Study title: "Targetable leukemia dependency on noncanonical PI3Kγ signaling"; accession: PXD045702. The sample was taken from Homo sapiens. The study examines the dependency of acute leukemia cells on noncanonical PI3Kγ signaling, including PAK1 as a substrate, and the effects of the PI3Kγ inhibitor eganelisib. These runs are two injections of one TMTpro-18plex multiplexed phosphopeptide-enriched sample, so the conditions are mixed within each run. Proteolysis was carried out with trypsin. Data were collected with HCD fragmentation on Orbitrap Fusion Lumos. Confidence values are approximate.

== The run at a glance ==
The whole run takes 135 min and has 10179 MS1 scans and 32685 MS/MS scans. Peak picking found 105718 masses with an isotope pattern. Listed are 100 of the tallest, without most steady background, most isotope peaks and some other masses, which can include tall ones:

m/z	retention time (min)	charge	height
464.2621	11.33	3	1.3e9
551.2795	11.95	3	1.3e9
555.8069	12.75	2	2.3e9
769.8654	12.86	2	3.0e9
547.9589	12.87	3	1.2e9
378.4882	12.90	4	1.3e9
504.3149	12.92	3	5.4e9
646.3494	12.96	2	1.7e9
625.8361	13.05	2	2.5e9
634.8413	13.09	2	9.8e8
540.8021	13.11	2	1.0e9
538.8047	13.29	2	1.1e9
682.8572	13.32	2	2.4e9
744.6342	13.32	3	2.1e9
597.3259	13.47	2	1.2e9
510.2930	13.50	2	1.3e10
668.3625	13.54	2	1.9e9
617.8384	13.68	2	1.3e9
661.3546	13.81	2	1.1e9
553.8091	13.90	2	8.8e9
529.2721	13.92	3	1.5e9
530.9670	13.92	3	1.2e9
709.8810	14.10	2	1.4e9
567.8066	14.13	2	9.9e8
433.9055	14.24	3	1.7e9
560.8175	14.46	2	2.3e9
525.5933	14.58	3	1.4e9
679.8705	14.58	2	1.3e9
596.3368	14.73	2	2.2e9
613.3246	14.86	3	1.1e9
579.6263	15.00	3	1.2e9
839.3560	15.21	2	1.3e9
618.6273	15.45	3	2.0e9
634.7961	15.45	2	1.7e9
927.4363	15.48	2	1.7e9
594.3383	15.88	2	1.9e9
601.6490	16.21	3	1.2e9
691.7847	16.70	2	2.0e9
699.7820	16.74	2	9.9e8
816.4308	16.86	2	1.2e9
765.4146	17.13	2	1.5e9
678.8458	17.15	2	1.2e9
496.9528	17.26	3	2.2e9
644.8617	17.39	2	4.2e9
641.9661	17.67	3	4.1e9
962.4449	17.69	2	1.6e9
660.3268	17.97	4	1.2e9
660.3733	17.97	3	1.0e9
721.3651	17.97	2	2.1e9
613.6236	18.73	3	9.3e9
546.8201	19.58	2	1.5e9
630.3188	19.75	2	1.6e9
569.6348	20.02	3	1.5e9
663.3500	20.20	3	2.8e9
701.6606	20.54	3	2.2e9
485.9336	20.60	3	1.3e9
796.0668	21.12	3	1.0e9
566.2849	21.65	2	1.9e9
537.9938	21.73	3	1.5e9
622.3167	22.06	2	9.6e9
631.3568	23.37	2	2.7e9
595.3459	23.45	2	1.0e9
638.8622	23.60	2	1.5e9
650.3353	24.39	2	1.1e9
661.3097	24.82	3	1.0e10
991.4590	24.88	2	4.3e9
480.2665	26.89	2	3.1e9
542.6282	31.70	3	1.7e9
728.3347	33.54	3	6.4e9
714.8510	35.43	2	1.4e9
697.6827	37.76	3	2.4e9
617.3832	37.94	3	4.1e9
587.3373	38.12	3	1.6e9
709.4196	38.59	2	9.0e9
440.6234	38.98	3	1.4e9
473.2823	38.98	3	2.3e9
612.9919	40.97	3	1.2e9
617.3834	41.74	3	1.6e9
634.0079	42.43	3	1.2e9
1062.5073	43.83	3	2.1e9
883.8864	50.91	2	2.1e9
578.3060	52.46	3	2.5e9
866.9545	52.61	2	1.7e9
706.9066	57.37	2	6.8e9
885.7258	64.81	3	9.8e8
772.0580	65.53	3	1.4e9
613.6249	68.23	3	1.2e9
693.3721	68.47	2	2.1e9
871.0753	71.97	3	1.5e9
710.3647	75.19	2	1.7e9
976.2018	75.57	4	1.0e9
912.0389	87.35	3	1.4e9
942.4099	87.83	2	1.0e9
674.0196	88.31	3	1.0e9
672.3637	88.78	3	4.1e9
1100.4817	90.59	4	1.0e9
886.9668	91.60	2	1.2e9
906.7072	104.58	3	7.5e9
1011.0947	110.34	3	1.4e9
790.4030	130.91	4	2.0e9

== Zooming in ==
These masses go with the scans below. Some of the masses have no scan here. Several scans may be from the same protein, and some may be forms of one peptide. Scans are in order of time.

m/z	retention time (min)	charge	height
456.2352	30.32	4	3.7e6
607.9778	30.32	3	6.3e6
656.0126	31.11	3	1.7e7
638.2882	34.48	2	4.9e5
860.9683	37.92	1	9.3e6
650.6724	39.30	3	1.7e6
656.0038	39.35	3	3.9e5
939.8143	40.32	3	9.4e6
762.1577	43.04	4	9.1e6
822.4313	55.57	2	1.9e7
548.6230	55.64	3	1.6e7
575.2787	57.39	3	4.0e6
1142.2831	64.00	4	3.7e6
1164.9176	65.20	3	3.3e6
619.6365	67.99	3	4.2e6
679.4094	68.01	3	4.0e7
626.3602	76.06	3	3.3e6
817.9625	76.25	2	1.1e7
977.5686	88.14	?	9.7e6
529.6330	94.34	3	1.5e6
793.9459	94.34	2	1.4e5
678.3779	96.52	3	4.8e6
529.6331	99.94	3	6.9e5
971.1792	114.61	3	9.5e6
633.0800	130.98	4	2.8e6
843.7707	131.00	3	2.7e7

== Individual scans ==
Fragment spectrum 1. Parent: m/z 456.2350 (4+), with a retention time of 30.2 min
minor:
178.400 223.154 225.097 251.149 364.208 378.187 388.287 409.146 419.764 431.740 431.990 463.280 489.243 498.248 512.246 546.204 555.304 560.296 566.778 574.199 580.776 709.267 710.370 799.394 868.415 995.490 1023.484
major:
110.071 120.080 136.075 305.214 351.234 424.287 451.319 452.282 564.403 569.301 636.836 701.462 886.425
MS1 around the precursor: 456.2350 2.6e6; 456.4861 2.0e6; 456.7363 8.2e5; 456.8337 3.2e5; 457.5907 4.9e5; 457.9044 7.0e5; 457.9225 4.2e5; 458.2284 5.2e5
Possible sequences:
#1 (+304.21)-FYS(+79.97)DSHHLK(+304.21), probability 95%
Protein: PHD finger protein 3 (PHF3, Q92576)
Marked peaks: {"y1": 451.319, "y2": 564.403, "y3": 701.462, "y3++": 351.234, "y4++": 419.764, "y5++": 463.280, "b1": 452.282, "y7-H3PO4++": 555.304, "y8-H3PO4++": 636.836, "b4-H3PO4": 799.394, "b5-H3PO4": 886.425, "b6-H3PO4": 1023.484, "b6-H3PO4++": 512.246, "b7-H3PO4++": 580.776, "a1": 424.287, "parent-H3PO4++++": 431.740, "internal HL-CO": 223.154, "internal SH": 225.097, "internal HL": 251.149, "imm. H": 110.071, "imm. F": 120.080, "imm. Y": 136.075, "whole tag": 305.214, "parent-H3PO4++++ isotope": 431.990}

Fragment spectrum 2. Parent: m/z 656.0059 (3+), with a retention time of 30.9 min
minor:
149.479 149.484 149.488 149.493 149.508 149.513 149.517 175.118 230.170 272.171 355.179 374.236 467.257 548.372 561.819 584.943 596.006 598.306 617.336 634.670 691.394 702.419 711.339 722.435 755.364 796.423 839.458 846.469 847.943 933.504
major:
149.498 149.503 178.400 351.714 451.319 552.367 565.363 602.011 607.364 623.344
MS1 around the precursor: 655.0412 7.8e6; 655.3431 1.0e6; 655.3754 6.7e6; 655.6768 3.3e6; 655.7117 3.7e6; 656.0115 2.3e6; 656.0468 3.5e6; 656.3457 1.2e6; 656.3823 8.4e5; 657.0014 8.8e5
Possible sequences:
#1 (+304.21)-S(+79.97)TSM(+15.99)LISSGHNK(+304.21), probability 60%
#2 (+304.21)-STS(+79.97)M(+15.99)LISSGHNK(+304.21), probability 20%
#3 (+304.21)-ST(+79.97)SM(+15.99)LISSGHNK(+304.21), probability 10%
Protein: DmX-like protein 1 (DMXL1, Q9Y485)
Marked peaks, assuming the first: {"y1": 451.319, "y2": 565.363, "y3": 702.419, "y3++": 351.714, "y5": 846.469, "y6": 933.504, "y6++": 467.257, "parent-H3PO4+++": 623.344, "parent-CH4SO+++": 634.670}

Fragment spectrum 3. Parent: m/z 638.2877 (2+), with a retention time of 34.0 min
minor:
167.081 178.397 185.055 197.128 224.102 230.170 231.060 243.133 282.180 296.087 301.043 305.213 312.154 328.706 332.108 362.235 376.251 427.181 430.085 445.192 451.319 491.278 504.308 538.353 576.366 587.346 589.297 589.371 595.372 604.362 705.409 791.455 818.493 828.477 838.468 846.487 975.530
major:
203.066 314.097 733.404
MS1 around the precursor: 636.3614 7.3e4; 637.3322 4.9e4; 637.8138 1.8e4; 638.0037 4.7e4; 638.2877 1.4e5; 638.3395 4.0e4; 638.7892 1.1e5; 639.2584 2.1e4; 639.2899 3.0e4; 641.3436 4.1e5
Possible sequences:
#1 (+304.21)-GEIEIES(+79.97)D, probability 99%
Protein: PHD finger protein 3 (PHF3, Q92576)
Marked peaks: {"y2": 301.043, "y3": 430.085, "b1": 362.235, "b2": 491.278, "b3": 604.362, "b4": 733.404, "b5": 846.487, "b6": 975.530, "y2-H3PO4": 203.066, "y3-H3PO4": 332.108, "y4-H3PO4": 445.192, "b5-H2O": 828.477, "a3": 576.366, "a4": 705.409, "a5": 818.493, "parent-H3PO4++": 589.297, "internal EI": 243.133, "whole tag": 305.213}

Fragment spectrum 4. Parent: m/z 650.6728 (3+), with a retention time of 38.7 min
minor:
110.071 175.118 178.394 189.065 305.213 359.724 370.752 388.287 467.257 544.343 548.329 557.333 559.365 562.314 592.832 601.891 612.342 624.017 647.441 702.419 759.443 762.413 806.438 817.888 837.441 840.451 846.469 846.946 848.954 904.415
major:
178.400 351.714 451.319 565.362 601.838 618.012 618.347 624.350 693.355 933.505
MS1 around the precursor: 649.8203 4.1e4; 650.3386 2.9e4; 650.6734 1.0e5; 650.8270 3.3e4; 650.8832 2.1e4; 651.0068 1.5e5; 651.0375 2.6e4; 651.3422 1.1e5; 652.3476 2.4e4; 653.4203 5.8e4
Possible sequences:
#1 (+304.21)-STS(+79.97)MLISSGHNK(+304.21), probability 55%
#2 (+304.21)-S(+79.97)TSMLISSGHNK(+304.21), probability 30%
#3 (+304.21)-ST(+79.97)SMLISSGHNK(+304.21), probability 15%
Protein: DmX-like protein 1 (DMXL1, Q9Y485)
Marked peaks, assuming the first: {"y1": 451.319, "y2": 565.362, "y3": 702.419, "y3++": 351.714, "y4": 759.443, "y5": 846.469, "y6": 933.505, "y6++": 467.257, "b5": 904.415, "b3-H3PO4": 562.314, "b4-H3PO4": 693.355, "b5-H3PO4": 806.438, "parent-H3PO4+++": 618.012, "imm. H": 110.071, "whole tag": 305.213, "parent-H3PO4+++ isotope": 618.347}

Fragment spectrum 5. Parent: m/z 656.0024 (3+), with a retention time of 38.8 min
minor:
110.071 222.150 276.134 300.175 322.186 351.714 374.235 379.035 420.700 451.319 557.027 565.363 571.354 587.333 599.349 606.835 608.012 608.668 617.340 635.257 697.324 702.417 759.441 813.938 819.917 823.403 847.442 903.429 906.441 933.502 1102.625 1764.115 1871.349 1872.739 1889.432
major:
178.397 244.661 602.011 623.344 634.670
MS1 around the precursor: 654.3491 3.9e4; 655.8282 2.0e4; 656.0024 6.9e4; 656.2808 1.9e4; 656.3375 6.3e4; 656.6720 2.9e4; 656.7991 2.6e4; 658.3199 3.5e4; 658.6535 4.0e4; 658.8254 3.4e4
Possible sequences:
#1 (+304.21)-S(+79.97)TSM(+15.99)LISSGHNK(+304.21), probability 60%
#2 (+304.21)-STS(+79.97)M(+15.99)LISSGHNK(+304.21), probability 20%
#3 (+304.21)-ST(+79.97)SM(+15.99)LISSGHNK(+304.21), probability 10%
Protein: DmX-like protein 1 (DMXL1, Q9Y485)
Marked peaks, assuming the first: {"y1": 451.319, "y2": 565.363, "y3": 702.417, "y3++": 351.714, "y4": 759.441, "y6": 933.502, "parent-H3PO4+++": 623.344, "parent-CH4SO+++": 634.670, "imm. H": 110.071}

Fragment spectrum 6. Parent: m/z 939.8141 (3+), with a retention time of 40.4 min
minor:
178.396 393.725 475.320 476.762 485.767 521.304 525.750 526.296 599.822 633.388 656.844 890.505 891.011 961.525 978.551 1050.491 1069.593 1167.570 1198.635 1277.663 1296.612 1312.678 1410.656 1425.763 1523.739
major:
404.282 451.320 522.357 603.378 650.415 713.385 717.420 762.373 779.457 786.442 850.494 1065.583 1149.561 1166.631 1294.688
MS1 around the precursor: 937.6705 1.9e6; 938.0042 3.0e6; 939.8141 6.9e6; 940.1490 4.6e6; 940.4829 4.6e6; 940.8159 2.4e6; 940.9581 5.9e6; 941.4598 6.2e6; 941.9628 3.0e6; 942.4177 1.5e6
Possible sequences:
#1 (+304.21)-VAQNS(+79.97)PSVENIQTSQAEQAK(+304.21), probability 99%
Protein: PHD finger protein 3 (PHF3, Q92576)
Marked peaks: {"y1": 451.320, "y2": 522.357, "y3": 650.415, "y4": 779.457, "y5": 850.494, "y6": 978.551, "y7": 1065.583, "y8": 1166.631, "y9": 1294.688, "b1": 404.282, "b2": 475.320, "b3": 603.378, "b4": 717.420, "b8": 1167.570, "b9": 1296.612, "b10": 1410.656, "b11": 1523.739, "y3-NH3": 633.388, "y6-NH3": 961.525, "y9-NH3": 1277.663, "b5-H3PO4": 786.442, "b7-H2O": 1050.491, "b8-H3PO4": 1069.593, "b8-H2O": 1149.561, "b9-H3PO4": 1198.635, "b10-H3PO4": 1312.678, "b11-H3PO4": 1425.763}

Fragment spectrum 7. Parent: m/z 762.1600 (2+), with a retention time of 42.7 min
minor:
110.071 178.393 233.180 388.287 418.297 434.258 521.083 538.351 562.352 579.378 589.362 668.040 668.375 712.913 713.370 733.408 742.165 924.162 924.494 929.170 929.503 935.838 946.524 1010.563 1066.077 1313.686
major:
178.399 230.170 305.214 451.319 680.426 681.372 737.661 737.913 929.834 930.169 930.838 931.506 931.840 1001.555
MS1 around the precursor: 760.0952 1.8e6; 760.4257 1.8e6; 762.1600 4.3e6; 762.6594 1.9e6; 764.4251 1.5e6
Possible sequences: not identified

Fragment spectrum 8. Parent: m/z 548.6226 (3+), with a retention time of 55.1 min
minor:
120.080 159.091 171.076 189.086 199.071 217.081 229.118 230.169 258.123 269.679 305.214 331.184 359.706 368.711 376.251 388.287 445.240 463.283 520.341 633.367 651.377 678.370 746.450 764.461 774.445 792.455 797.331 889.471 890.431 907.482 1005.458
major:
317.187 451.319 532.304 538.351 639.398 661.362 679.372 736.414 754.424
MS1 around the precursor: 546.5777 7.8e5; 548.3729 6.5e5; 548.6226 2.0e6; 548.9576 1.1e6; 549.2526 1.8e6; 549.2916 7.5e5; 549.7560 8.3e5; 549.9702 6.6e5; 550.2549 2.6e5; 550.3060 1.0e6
Possible sequences:
#1 (+304.21)-ASS(+79.97)FLDTSK(+304.21), probability 98%
Protein: DmX-like protein 1 (DMXL1, Q9Y485)
Marked peaks: {"y1": 451.319, "y2": 538.351, "y2++": 269.679, "y3": 639.398, "y4": 754.424, "b1": 376.251, "b2": 463.283, "b5": 890.431, "b6": 1005.458, "y2-H2O": 520.341, "y4-H2O": 736.414, "y4-H2O++": 368.711, "b3-H3PO4": 532.304, "b4-H3PO4": 679.372, "b5-H3PO4": 792.455, "b6-H3PO4": 907.482, "internal TS-H2O": 171.076, "internal TS": 189.086, "internal DT-H2O": 199.071, "internal DT": 217.081, "internal LD": 229.118, "imm. F": 120.080, "whole tag": 305.214}

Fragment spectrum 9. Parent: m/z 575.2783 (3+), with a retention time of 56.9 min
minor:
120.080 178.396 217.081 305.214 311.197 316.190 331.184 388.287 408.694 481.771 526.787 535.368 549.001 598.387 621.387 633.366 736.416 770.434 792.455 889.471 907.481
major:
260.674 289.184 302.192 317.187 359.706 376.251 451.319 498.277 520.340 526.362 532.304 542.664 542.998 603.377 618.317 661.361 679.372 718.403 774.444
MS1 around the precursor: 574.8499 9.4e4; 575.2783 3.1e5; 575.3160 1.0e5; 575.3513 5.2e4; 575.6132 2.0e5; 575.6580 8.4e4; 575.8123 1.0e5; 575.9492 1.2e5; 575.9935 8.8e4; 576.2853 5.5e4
Compared with scan 8, the neutral mass is about 79.97 Da heavier. The peaks in common include that scan's b1 and y1. Moved by the same mass: scan 8's y2 to 618.317.
Possible sequences:
#1 (+304.21)-ASS(+79.97)FLDTS(+79.97)K(+304.21), probability 75%
#2 (+304.21)-AS(+79.97)SFLDTS(+79.97)K(+304.21), probability 20%
Protein: DmX-like protein 1 (DMXL1, Q9Y485)
Marked peaks, assuming the first: {"y1": 451.319, "y2": 618.317, "b1": 376.251, "y2-H3PO4": 520.340, "y2-H3PO4++": 260.674, "y3-H3PO4": 621.387, "y3-H3PO4++": 311.197, "y4-H3PO4": 736.416, "y4-H2O++": 408.694, "b3-H3PO4": 532.304, "b4-H3PO4": 679.372, "b5-H3PO4": 792.455, "b6-H3PO4": 907.481, "imm. F": 120.080, "whole tag": 305.214}

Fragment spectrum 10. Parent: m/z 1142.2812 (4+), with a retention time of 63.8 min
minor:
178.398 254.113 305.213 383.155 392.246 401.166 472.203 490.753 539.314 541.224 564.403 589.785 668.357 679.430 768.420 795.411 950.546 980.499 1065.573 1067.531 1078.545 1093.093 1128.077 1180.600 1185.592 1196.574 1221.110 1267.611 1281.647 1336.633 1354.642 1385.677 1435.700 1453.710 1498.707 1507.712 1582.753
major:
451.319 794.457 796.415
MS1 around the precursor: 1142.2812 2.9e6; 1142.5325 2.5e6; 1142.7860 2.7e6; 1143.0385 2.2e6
Possible sequences:
#1 (+304.21)-SFEQPSSEASVEDSNQADVK(+304.21)S(+79.97)DEETDDGVDDLK(+304.21) isolated at M+1, probability 95%
Protein: DmX-like protein 1 (DMXL1, Q9Y485)
Marked peaks: {"y1": 451.319, "y2": 564.403, "y3": 679.430, "y4": 794.457, "y6": 950.546, "y7": 1065.573, "y8": 1180.600, "y9": 1281.647, "b1": 392.246, "b2": 539.314, "b3": 668.357, "b4": 796.415, "b6": 980.499, "b7": 1067.531, "b8": 1196.574, "b9": 1267.611, "b10": 1354.642, "b11": 1453.710, "b12": 1582.753, "y14-H3PO4++": 1078.545, "y15-H3PO4++": 1128.077, "y16-H3PO4++": 1185.592, "y17-H3PO4++": 1221.110, "y20-H3PO4++": 1385.677, "y22-H3PO4++": 1507.712, "b10-H2O": 1336.633, "b11-H2O": 1435.700, "a4": 768.420, "internal PSSE": 401.166, "internal PSSEA": 472.203, "whole tag": 305.213}

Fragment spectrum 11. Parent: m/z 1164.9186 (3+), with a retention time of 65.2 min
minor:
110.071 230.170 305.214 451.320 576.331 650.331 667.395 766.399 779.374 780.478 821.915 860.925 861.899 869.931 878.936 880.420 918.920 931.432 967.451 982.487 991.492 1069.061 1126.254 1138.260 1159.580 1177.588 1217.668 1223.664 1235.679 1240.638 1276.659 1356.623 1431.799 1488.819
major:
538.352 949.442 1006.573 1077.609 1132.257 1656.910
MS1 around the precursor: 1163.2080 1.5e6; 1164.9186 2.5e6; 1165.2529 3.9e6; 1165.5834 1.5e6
Possible sequences:
#1 (+304.21)-SEEETS(+79.97)PLVTHQNPAGPVASAPELESK(+304.21), probability 80%
#2 (+304.21)-SEEETSPLVT(+79.97)HQNPAGPVASAPELESK(+304.21), probability 20%
Protein: Neutral amino acid transporter A (SLC1A4, P43007)
Marked peaks, assuming the first: {"y1": 451.320, "y2": 538.352, "y3": 667.395, "y4": 780.478, "y6": 1006.573, "y7": 1077.609, "y9": 1235.679, "y11": 1431.799, "y12": 1488.819, "y14": 1656.910, "y18++": 1069.061, "y21++": 1223.664, "y25+++": 991.492, "b3": 650.331, "b4": 779.374, "b5": 880.420, "b9": 1356.623, "b12++": 861.899, "b13++": 918.920, "b14++": 967.451, "y9-H2O": 1217.668, "b6-H3PO4": 949.442, "b8-H3PO4": 1159.580, "b13-H3PO4++": 869.931, "b16-H3PO4++": 982.487, "parent-H3PO4+++": 1132.257, "imm. H": 110.071, "whole tag": 305.214}

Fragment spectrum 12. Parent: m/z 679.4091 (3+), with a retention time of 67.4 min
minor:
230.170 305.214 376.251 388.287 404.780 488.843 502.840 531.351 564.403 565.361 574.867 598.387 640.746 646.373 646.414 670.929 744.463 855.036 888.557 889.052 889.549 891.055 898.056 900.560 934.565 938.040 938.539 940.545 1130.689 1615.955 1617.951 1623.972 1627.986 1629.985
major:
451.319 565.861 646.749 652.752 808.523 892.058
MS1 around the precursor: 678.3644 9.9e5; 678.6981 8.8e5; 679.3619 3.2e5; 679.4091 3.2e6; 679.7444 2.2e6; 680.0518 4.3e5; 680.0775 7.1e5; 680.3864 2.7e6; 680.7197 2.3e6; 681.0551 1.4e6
Possible sequences:
#1 (+304.21)-AK(+304.21)PVGS(+79.97)PLFK(+304.21), probability 99%
Protein: PHD finger protein 3 (PHF3, Q92576)
Marked peaks: {"y1": 451.319, "y2": 598.387, "y4": 808.523, "b1": 376.251, "b2++": 404.780, "b4++": 502.840, "b5++": 531.351, "y6-H3PO4": 934.565, "y8-H3PO4": 1130.689, "b6-H3PO4++": 565.861, "b8-H3PO4++": 670.929, "b9-H3PO4++": 744.463, "parent-H3PO4+++": 646.749, "whole tag": 305.214}

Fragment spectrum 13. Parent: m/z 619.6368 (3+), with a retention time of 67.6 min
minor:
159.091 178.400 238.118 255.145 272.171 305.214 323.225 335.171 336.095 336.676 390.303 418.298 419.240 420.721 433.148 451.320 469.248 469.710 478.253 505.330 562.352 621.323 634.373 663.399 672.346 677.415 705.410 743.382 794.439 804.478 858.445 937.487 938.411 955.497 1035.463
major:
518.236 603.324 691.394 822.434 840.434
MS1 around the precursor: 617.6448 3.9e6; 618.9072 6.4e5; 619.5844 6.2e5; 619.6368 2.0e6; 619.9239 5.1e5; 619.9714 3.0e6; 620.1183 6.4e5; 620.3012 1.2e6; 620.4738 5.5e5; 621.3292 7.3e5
Possible sequences:
#1 (+304.21)-LSGEMPPAS(+79.97)PSFPR, probability 99%
Protein: Lethal(3)malignant brain tumor-like protein 3 (L3MBTL3, Q96JM7)
Marked peaks: {"y2": 272.171, "y3": 419.240, "y5": 603.324, "y8": 938.411, "y8++": 469.710, "y9": 1035.463, "y9++": 518.236, "b1": 418.298, "b2": 505.330, "b3": 562.352, "b4": 691.394, "b5": 822.434, "y2-NH3": 255.145, "y6-H3PO4": 672.346, "y6-H3PO4++": 336.676, "y7-H3PO4": 743.382, "y8-H3PO4": 840.434, "y8-H3PO4++": 420.721, "y9-H3PO4": 937.487, "y9-H3PO4++": 469.248, "a1": 390.303, "a4": 663.399, "a5": 794.439, "internal PAS(+79.97)": 336.095, "internal PPAS(+79.97)": 433.148, "whole tag": 305.214}

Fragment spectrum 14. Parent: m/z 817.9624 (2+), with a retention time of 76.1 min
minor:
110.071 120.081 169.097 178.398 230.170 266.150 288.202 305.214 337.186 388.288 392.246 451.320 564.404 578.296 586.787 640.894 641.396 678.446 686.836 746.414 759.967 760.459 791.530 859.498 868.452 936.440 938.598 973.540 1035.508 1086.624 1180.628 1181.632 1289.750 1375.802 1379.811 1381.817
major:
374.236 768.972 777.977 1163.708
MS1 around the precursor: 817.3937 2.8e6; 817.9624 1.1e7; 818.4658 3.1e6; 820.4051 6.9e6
Possible sequences:
#1 (+304.21)-S(+79.97)PQFINLK(+304.21), probability 99%
Protein: PHD finger protein 3 (PHF3, Q92576)
Marked peaks: {"y1": 451.320, "y2": 564.404, "y3": 678.446, "y4": 791.530, "y5": 938.598, "y7": 1163.708, "b4-H3PO4": 746.414, "b5-H3PO4": 859.498, "b6-H3PO4": 973.540, "b7-H3PO4": 1086.624, "parent-H3PO4++": 768.972, "imm. F": 120.081, "whole tag": 305.214}

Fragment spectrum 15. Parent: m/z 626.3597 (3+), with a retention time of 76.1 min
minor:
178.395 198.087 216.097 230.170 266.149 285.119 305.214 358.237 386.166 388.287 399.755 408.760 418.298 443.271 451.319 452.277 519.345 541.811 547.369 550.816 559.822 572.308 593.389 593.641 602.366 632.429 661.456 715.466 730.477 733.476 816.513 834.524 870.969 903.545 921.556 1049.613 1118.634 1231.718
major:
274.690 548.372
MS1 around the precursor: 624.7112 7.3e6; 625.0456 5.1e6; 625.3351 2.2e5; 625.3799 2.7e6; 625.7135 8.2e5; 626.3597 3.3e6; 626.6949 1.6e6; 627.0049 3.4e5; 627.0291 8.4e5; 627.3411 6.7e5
Possible sequences:
#1 (+304.21)-LTLTTSQS(+79.97)LPK(+304.21), probability 98%
Protein: Hyccin (HYCC1, Q9BYI3)
Marked peaks: {"y1": 451.319, "y2": 548.372, "y2++": 274.690, "y3": 661.456, "b1": 418.298, "b2": 519.345, "b3": 632.429, "b4": 733.476, "b5": 834.524, "b6": 921.556, "b7": 1049.613, "y4-H3PO4": 730.477, "b4-H2O": 715.466, "b5-H2O": 816.513, "b6-H2O": 903.545, "b8-H3PO4": 1118.634, "b9-H3PO4": 1231.718, "internal SQ-H2O": 198.087, "internal SQ": 216.097, "whole tag": 305.214}

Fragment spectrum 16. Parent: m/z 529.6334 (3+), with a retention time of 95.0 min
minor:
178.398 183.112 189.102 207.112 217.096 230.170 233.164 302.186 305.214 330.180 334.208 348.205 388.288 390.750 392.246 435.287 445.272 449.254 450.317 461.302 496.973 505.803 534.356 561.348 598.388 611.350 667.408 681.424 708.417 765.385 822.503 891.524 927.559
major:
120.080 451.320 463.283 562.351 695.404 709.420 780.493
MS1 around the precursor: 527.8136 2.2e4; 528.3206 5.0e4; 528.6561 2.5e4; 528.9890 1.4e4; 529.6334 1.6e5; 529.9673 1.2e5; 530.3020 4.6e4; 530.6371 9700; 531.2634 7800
Possible sequences:
#1 (+304.21)-SAVFLS(+79.97)FK(+304.21), probability 99%
Protein: Lethal(3)malignant brain tumor-like protein 3 (L3MBTL3, Q96JM7)
Marked peaks: {"y1": 451.320, "y2": 598.388, "y3": 765.385, "b1": 392.246, "b2": 463.283, "b3": 562.351, "b4": 709.420, "b5": 822.503, "y3-H3PO4": 667.408, "y3-H3PO4++": 334.208, "y4-H3PO4": 780.493, "y4-H3PO4++": 390.750, "y5-H3PO4": 927.559, "b2-H2O": 445.272, "b6-H3PO4": 891.524, "a2": 435.287, "a3": 534.356, "a4": 681.424, "parent-H3PO4+++": 496.973, "imm. F": 120.080, "whole tag": 305.214}

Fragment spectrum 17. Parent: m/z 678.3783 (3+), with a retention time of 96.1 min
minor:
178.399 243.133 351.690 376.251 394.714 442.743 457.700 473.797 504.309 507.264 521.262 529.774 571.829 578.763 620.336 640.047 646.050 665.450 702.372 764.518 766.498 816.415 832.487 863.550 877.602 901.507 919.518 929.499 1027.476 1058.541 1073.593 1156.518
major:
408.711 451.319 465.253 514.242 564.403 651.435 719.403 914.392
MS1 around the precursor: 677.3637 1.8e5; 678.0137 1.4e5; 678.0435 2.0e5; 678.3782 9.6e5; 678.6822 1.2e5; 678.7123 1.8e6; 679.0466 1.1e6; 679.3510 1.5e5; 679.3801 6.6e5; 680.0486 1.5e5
Possible sequences:
#1 (+304.21)-AQS(+79.97)ENLELLSLK(+304.21), probability 99%
Protein: Hyccin (HYCC1, Q9BYI3)
Marked peaks: {"y1": 451.319, "y2": 564.403, "y3": 651.435, "y4": 764.518, "y5": 877.602, "b1": 376.251, "b2": 504.309, "b5": 914.392, "b6": 1027.476, "b7": 1156.518, "b4-H3PO4": 702.372, "b5-H3PO4": 816.415, "b6-H3PO4": 929.499, "b7-H3PO4": 1058.541, "internal LE": 243.133}

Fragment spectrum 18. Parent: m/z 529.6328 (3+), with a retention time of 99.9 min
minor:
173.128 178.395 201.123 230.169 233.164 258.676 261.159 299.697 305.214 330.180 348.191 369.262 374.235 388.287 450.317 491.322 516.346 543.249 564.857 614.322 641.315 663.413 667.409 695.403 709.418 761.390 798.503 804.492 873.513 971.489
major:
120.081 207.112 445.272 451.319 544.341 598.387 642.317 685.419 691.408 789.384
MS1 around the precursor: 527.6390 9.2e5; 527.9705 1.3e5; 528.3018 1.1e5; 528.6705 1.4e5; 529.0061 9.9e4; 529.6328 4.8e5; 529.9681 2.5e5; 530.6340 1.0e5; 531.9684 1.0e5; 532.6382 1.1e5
Possible sequences:
#1 (+304.21)-S(+79.97)AVFLSFK(+304.21), probability 99%
Protein: Lethal(3)malignant brain tumor-like protein 3 (L3MBTL3, Q96JM7)
Marked peaks: {"y1": 451.319, "y2": 598.387, "y2++": 299.697, "y3": 685.419, "y4": 798.503, "b2": 543.249, "b3": 642.317, "b4": 789.384, "y3-H2O": 667.409, "b2-H3PO4": 445.272, "b3-H3PO4": 544.341, "b4-H3PO4": 691.408, "b5-H3PO4": 804.492, "b6-H2O": 971.489, "a3": 614.322, "a4": 761.390, "internal LS-CO": 173.128, "internal LS": 201.123, "internal FL-CO": 233.164, "internal FL": 261.159, "internal FLS-H2O": 330.180, "internal FLS": 348.191, "imm. F": 120.081, "whole tag": 305.214}

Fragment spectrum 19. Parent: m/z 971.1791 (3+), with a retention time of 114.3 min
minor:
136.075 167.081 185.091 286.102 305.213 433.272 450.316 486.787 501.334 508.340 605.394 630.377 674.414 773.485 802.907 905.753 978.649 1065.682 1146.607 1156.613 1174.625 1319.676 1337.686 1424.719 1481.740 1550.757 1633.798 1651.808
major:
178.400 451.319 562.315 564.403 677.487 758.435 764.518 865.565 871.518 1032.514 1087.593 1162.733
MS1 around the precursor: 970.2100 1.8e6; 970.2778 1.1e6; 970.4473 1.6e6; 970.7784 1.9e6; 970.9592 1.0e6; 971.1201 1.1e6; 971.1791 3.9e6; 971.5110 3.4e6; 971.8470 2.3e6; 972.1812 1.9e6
Possible sequences:
#1 (+304.21)-QEPVITDSYSGS(+79.97)TPSITSLIK(+304.21), probability 55%
#2 (+304.21)-QEPVITDSYSGST(+79.97)PSITSLIK(+304.21), probability 40%
Protein: DmX-like protein 1 (DMXL1, Q9Y485)
Marked peaks, assuming the first: {"y1": 451.319, "y2": 564.403, "y3": 677.487, "y4": 764.518, "y5": 865.565, "y6": 978.649, "y7": 1065.682, "y8": 1162.733, "b1": 433.272, "b2": 562.315, "b4": 758.435, "b5": 871.518, "b7": 1087.593, "b8": 1174.625, "b9": 1337.686, "b10": 1424.719, "b11": 1481.740, "b8-H2O": 1156.613, "b9-H2O": 1319.676, "b12-H3PO4": 1550.757, "b13-H3PO4": 1651.808, "internal PS-H2O": 167.081, "internal PS": 185.091, "imm. Y": 136.075, "whole tag": 305.213}

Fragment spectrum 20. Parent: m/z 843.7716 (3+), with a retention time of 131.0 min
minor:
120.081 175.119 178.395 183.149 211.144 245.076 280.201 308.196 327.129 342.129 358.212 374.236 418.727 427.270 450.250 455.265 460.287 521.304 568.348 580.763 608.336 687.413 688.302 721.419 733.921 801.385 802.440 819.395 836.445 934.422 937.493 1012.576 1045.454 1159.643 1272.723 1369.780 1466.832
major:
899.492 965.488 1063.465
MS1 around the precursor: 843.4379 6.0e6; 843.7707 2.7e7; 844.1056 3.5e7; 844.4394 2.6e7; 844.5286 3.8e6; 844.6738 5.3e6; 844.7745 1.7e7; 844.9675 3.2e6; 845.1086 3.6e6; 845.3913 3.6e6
Possible sequences:
#1 (+304.21)-S(+79.97)FSLDEPPLFIPDNIATIR, probability 98%
Protein: PHD finger protein 3 (PHF3, Q92576)
Marked peaks: {"y1": 175.119, "y4": 460.287, "y6": 687.413, "y7": 802.440, "y8": 899.492, "y8++": 450.250, "y9": 1012.576, "y10": 1159.643, "y11": 1272.723, "y12": 1369.780, "y13": 1466.832, "y13++": 733.921, "b4": 819.395, "b5": 934.422, "b6": 1063.465, "b2-H3PO4": 521.304, "b3-H3PO4": 608.336, "b3-H2O": 688.302, "b4-H3PO4": 721.419, "b4-H2O": 801.385, "b5-H3PO4": 836.445, "b6-H3PO4": 965.488, "b6-H2O": 1045.454, "internal PL-CO": 183.149, "internal PL": 211.144, "internal DE": 245.076, "internal PPL": 308.196, "internal PDN": 327.129, "internal DEP": 342.129, "internal PLF": 358.212, "internal PPLF": 455.265, "internal PPLFI": 568.348, "imm. F": 120.081}

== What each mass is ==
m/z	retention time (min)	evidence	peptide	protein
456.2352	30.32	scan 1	(+304.21)-FYS(+79.97)DSHHLK(+304.21)	PHF3
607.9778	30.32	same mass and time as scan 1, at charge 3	(+304.21)-FYS(+79.97)DSHHLK(+304.21)	PHF3
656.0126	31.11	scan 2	(+304.21)-S(+79.97)TSM(+15.99)LISSGHNK(+304.21) (site uncertain)	DMXL1
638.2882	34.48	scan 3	(+304.21)-GEIEIES(+79.97)D	PHF3
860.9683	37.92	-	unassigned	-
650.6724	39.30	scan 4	(+304.21)-STS(+79.97)MLISSGHNK(+304.21) (site uncertain)	DMXL1
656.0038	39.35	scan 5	(+304.21)-S(+79.97)TSM(+15.99)LISSGHNK(+304.21) (site uncertain)	DMXL1
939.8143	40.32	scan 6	(+304.21)-VAQNS(+79.97)PSVENIQTSQAEQAK(+304.21)	PHF3
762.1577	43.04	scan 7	unassigned	-
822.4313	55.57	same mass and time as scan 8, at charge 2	(+304.21)-ASS(+79.97)FLDTSK(+304.21)	DMXL1
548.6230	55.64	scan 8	(+304.21)-ASS(+79.97)FLDTSK(+304.21)	DMXL1
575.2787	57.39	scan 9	(+304.21)-ASS(+79.97)FLDTS(+79.97)K(+304.21) (site uncertain)	DMXL1
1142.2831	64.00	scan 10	(+304.21)-SFEQPSSEASVEDSNQADVK(+304.21)S(+79.97)DEETDDGVDDLK(+304.21) isolated at M+1	DMXL1
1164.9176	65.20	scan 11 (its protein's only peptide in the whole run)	(+304.21)-SEEETS(+79.97)PLVTHQNPAGPVASAPELESK(+304.21) (site uncertain)	SLC1A4 (rests on one peptide)
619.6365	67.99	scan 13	(+304.21)-LSGEMPPAS(+79.97)PSFPR	L3MBTL3
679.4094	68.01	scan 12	(+304.21)-AK(+304.21)PVGS(+79.97)PLFK(+304.21)	PHF3
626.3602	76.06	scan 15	(+304.21)-LTLTTSQS(+79.97)LPK(+304.21)	HYCC1
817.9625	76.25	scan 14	(+304.21)-S(+79.97)PQFINLK(+304.21)	PHF3
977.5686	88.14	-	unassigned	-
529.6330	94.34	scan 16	(+304.21)-SAVFLS(+79.97)FK(+304.21)	L3MBTL3
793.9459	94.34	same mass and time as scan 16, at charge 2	(+304.21)-SAVFLS(+79.97)FK(+304.21)	L3MBTL3
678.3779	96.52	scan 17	(+304.21)-AQS(+79.97)ENLELLSLK(+304.21)	HYCC1
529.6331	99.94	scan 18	(+304.21)-S(+79.97)AVFLSFK(+304.21)	L3MBTL3
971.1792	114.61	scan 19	(+304.21)-QEPVITDSYSGS(+79.97)TPSITSLIK(+304.21) (site uncertain)	DMXL1
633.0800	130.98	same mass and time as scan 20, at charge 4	(+304.21)-S(+79.97)FSLDEPPLFIPDNIATIR	PHF3
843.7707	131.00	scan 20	(+304.21)-S(+79.97)FSLDEPPLFIPDNIATIR	PHF3

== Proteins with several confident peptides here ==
- Scans 1, 3, 6, 12, 14 and 20: 6 peptides of PHD finger protein 3 (PHF3, Q92576). These scans cover residues 278-287, 680-698, 1057-1064, 1642-1649, 1718-1737 and 1923-1931 of its 2039 residues.
- Scans 2, 4, 5, 8, 9, 10 and 19: 4 peptides of DmX-like protein 1 (DMXL1, Q9Y485). These scans cover residues 416-448, 572-583, 1247-1267 and 1894-1902 of its 3027 residues.
- Scans 13, 16 and 18: 2 peptides of Lethal(3)malignant brain tumor-like protein 3 (L3MBTL3, Q96JM7). These scans cover residues 600-613 and 670-677 of its 780 residues.
- Scans 15 and 17: 2 peptides of Hyccin (HYCC1, Q9BYI3). These scans cover residues 413-424 and 426-436 of its 521 residues.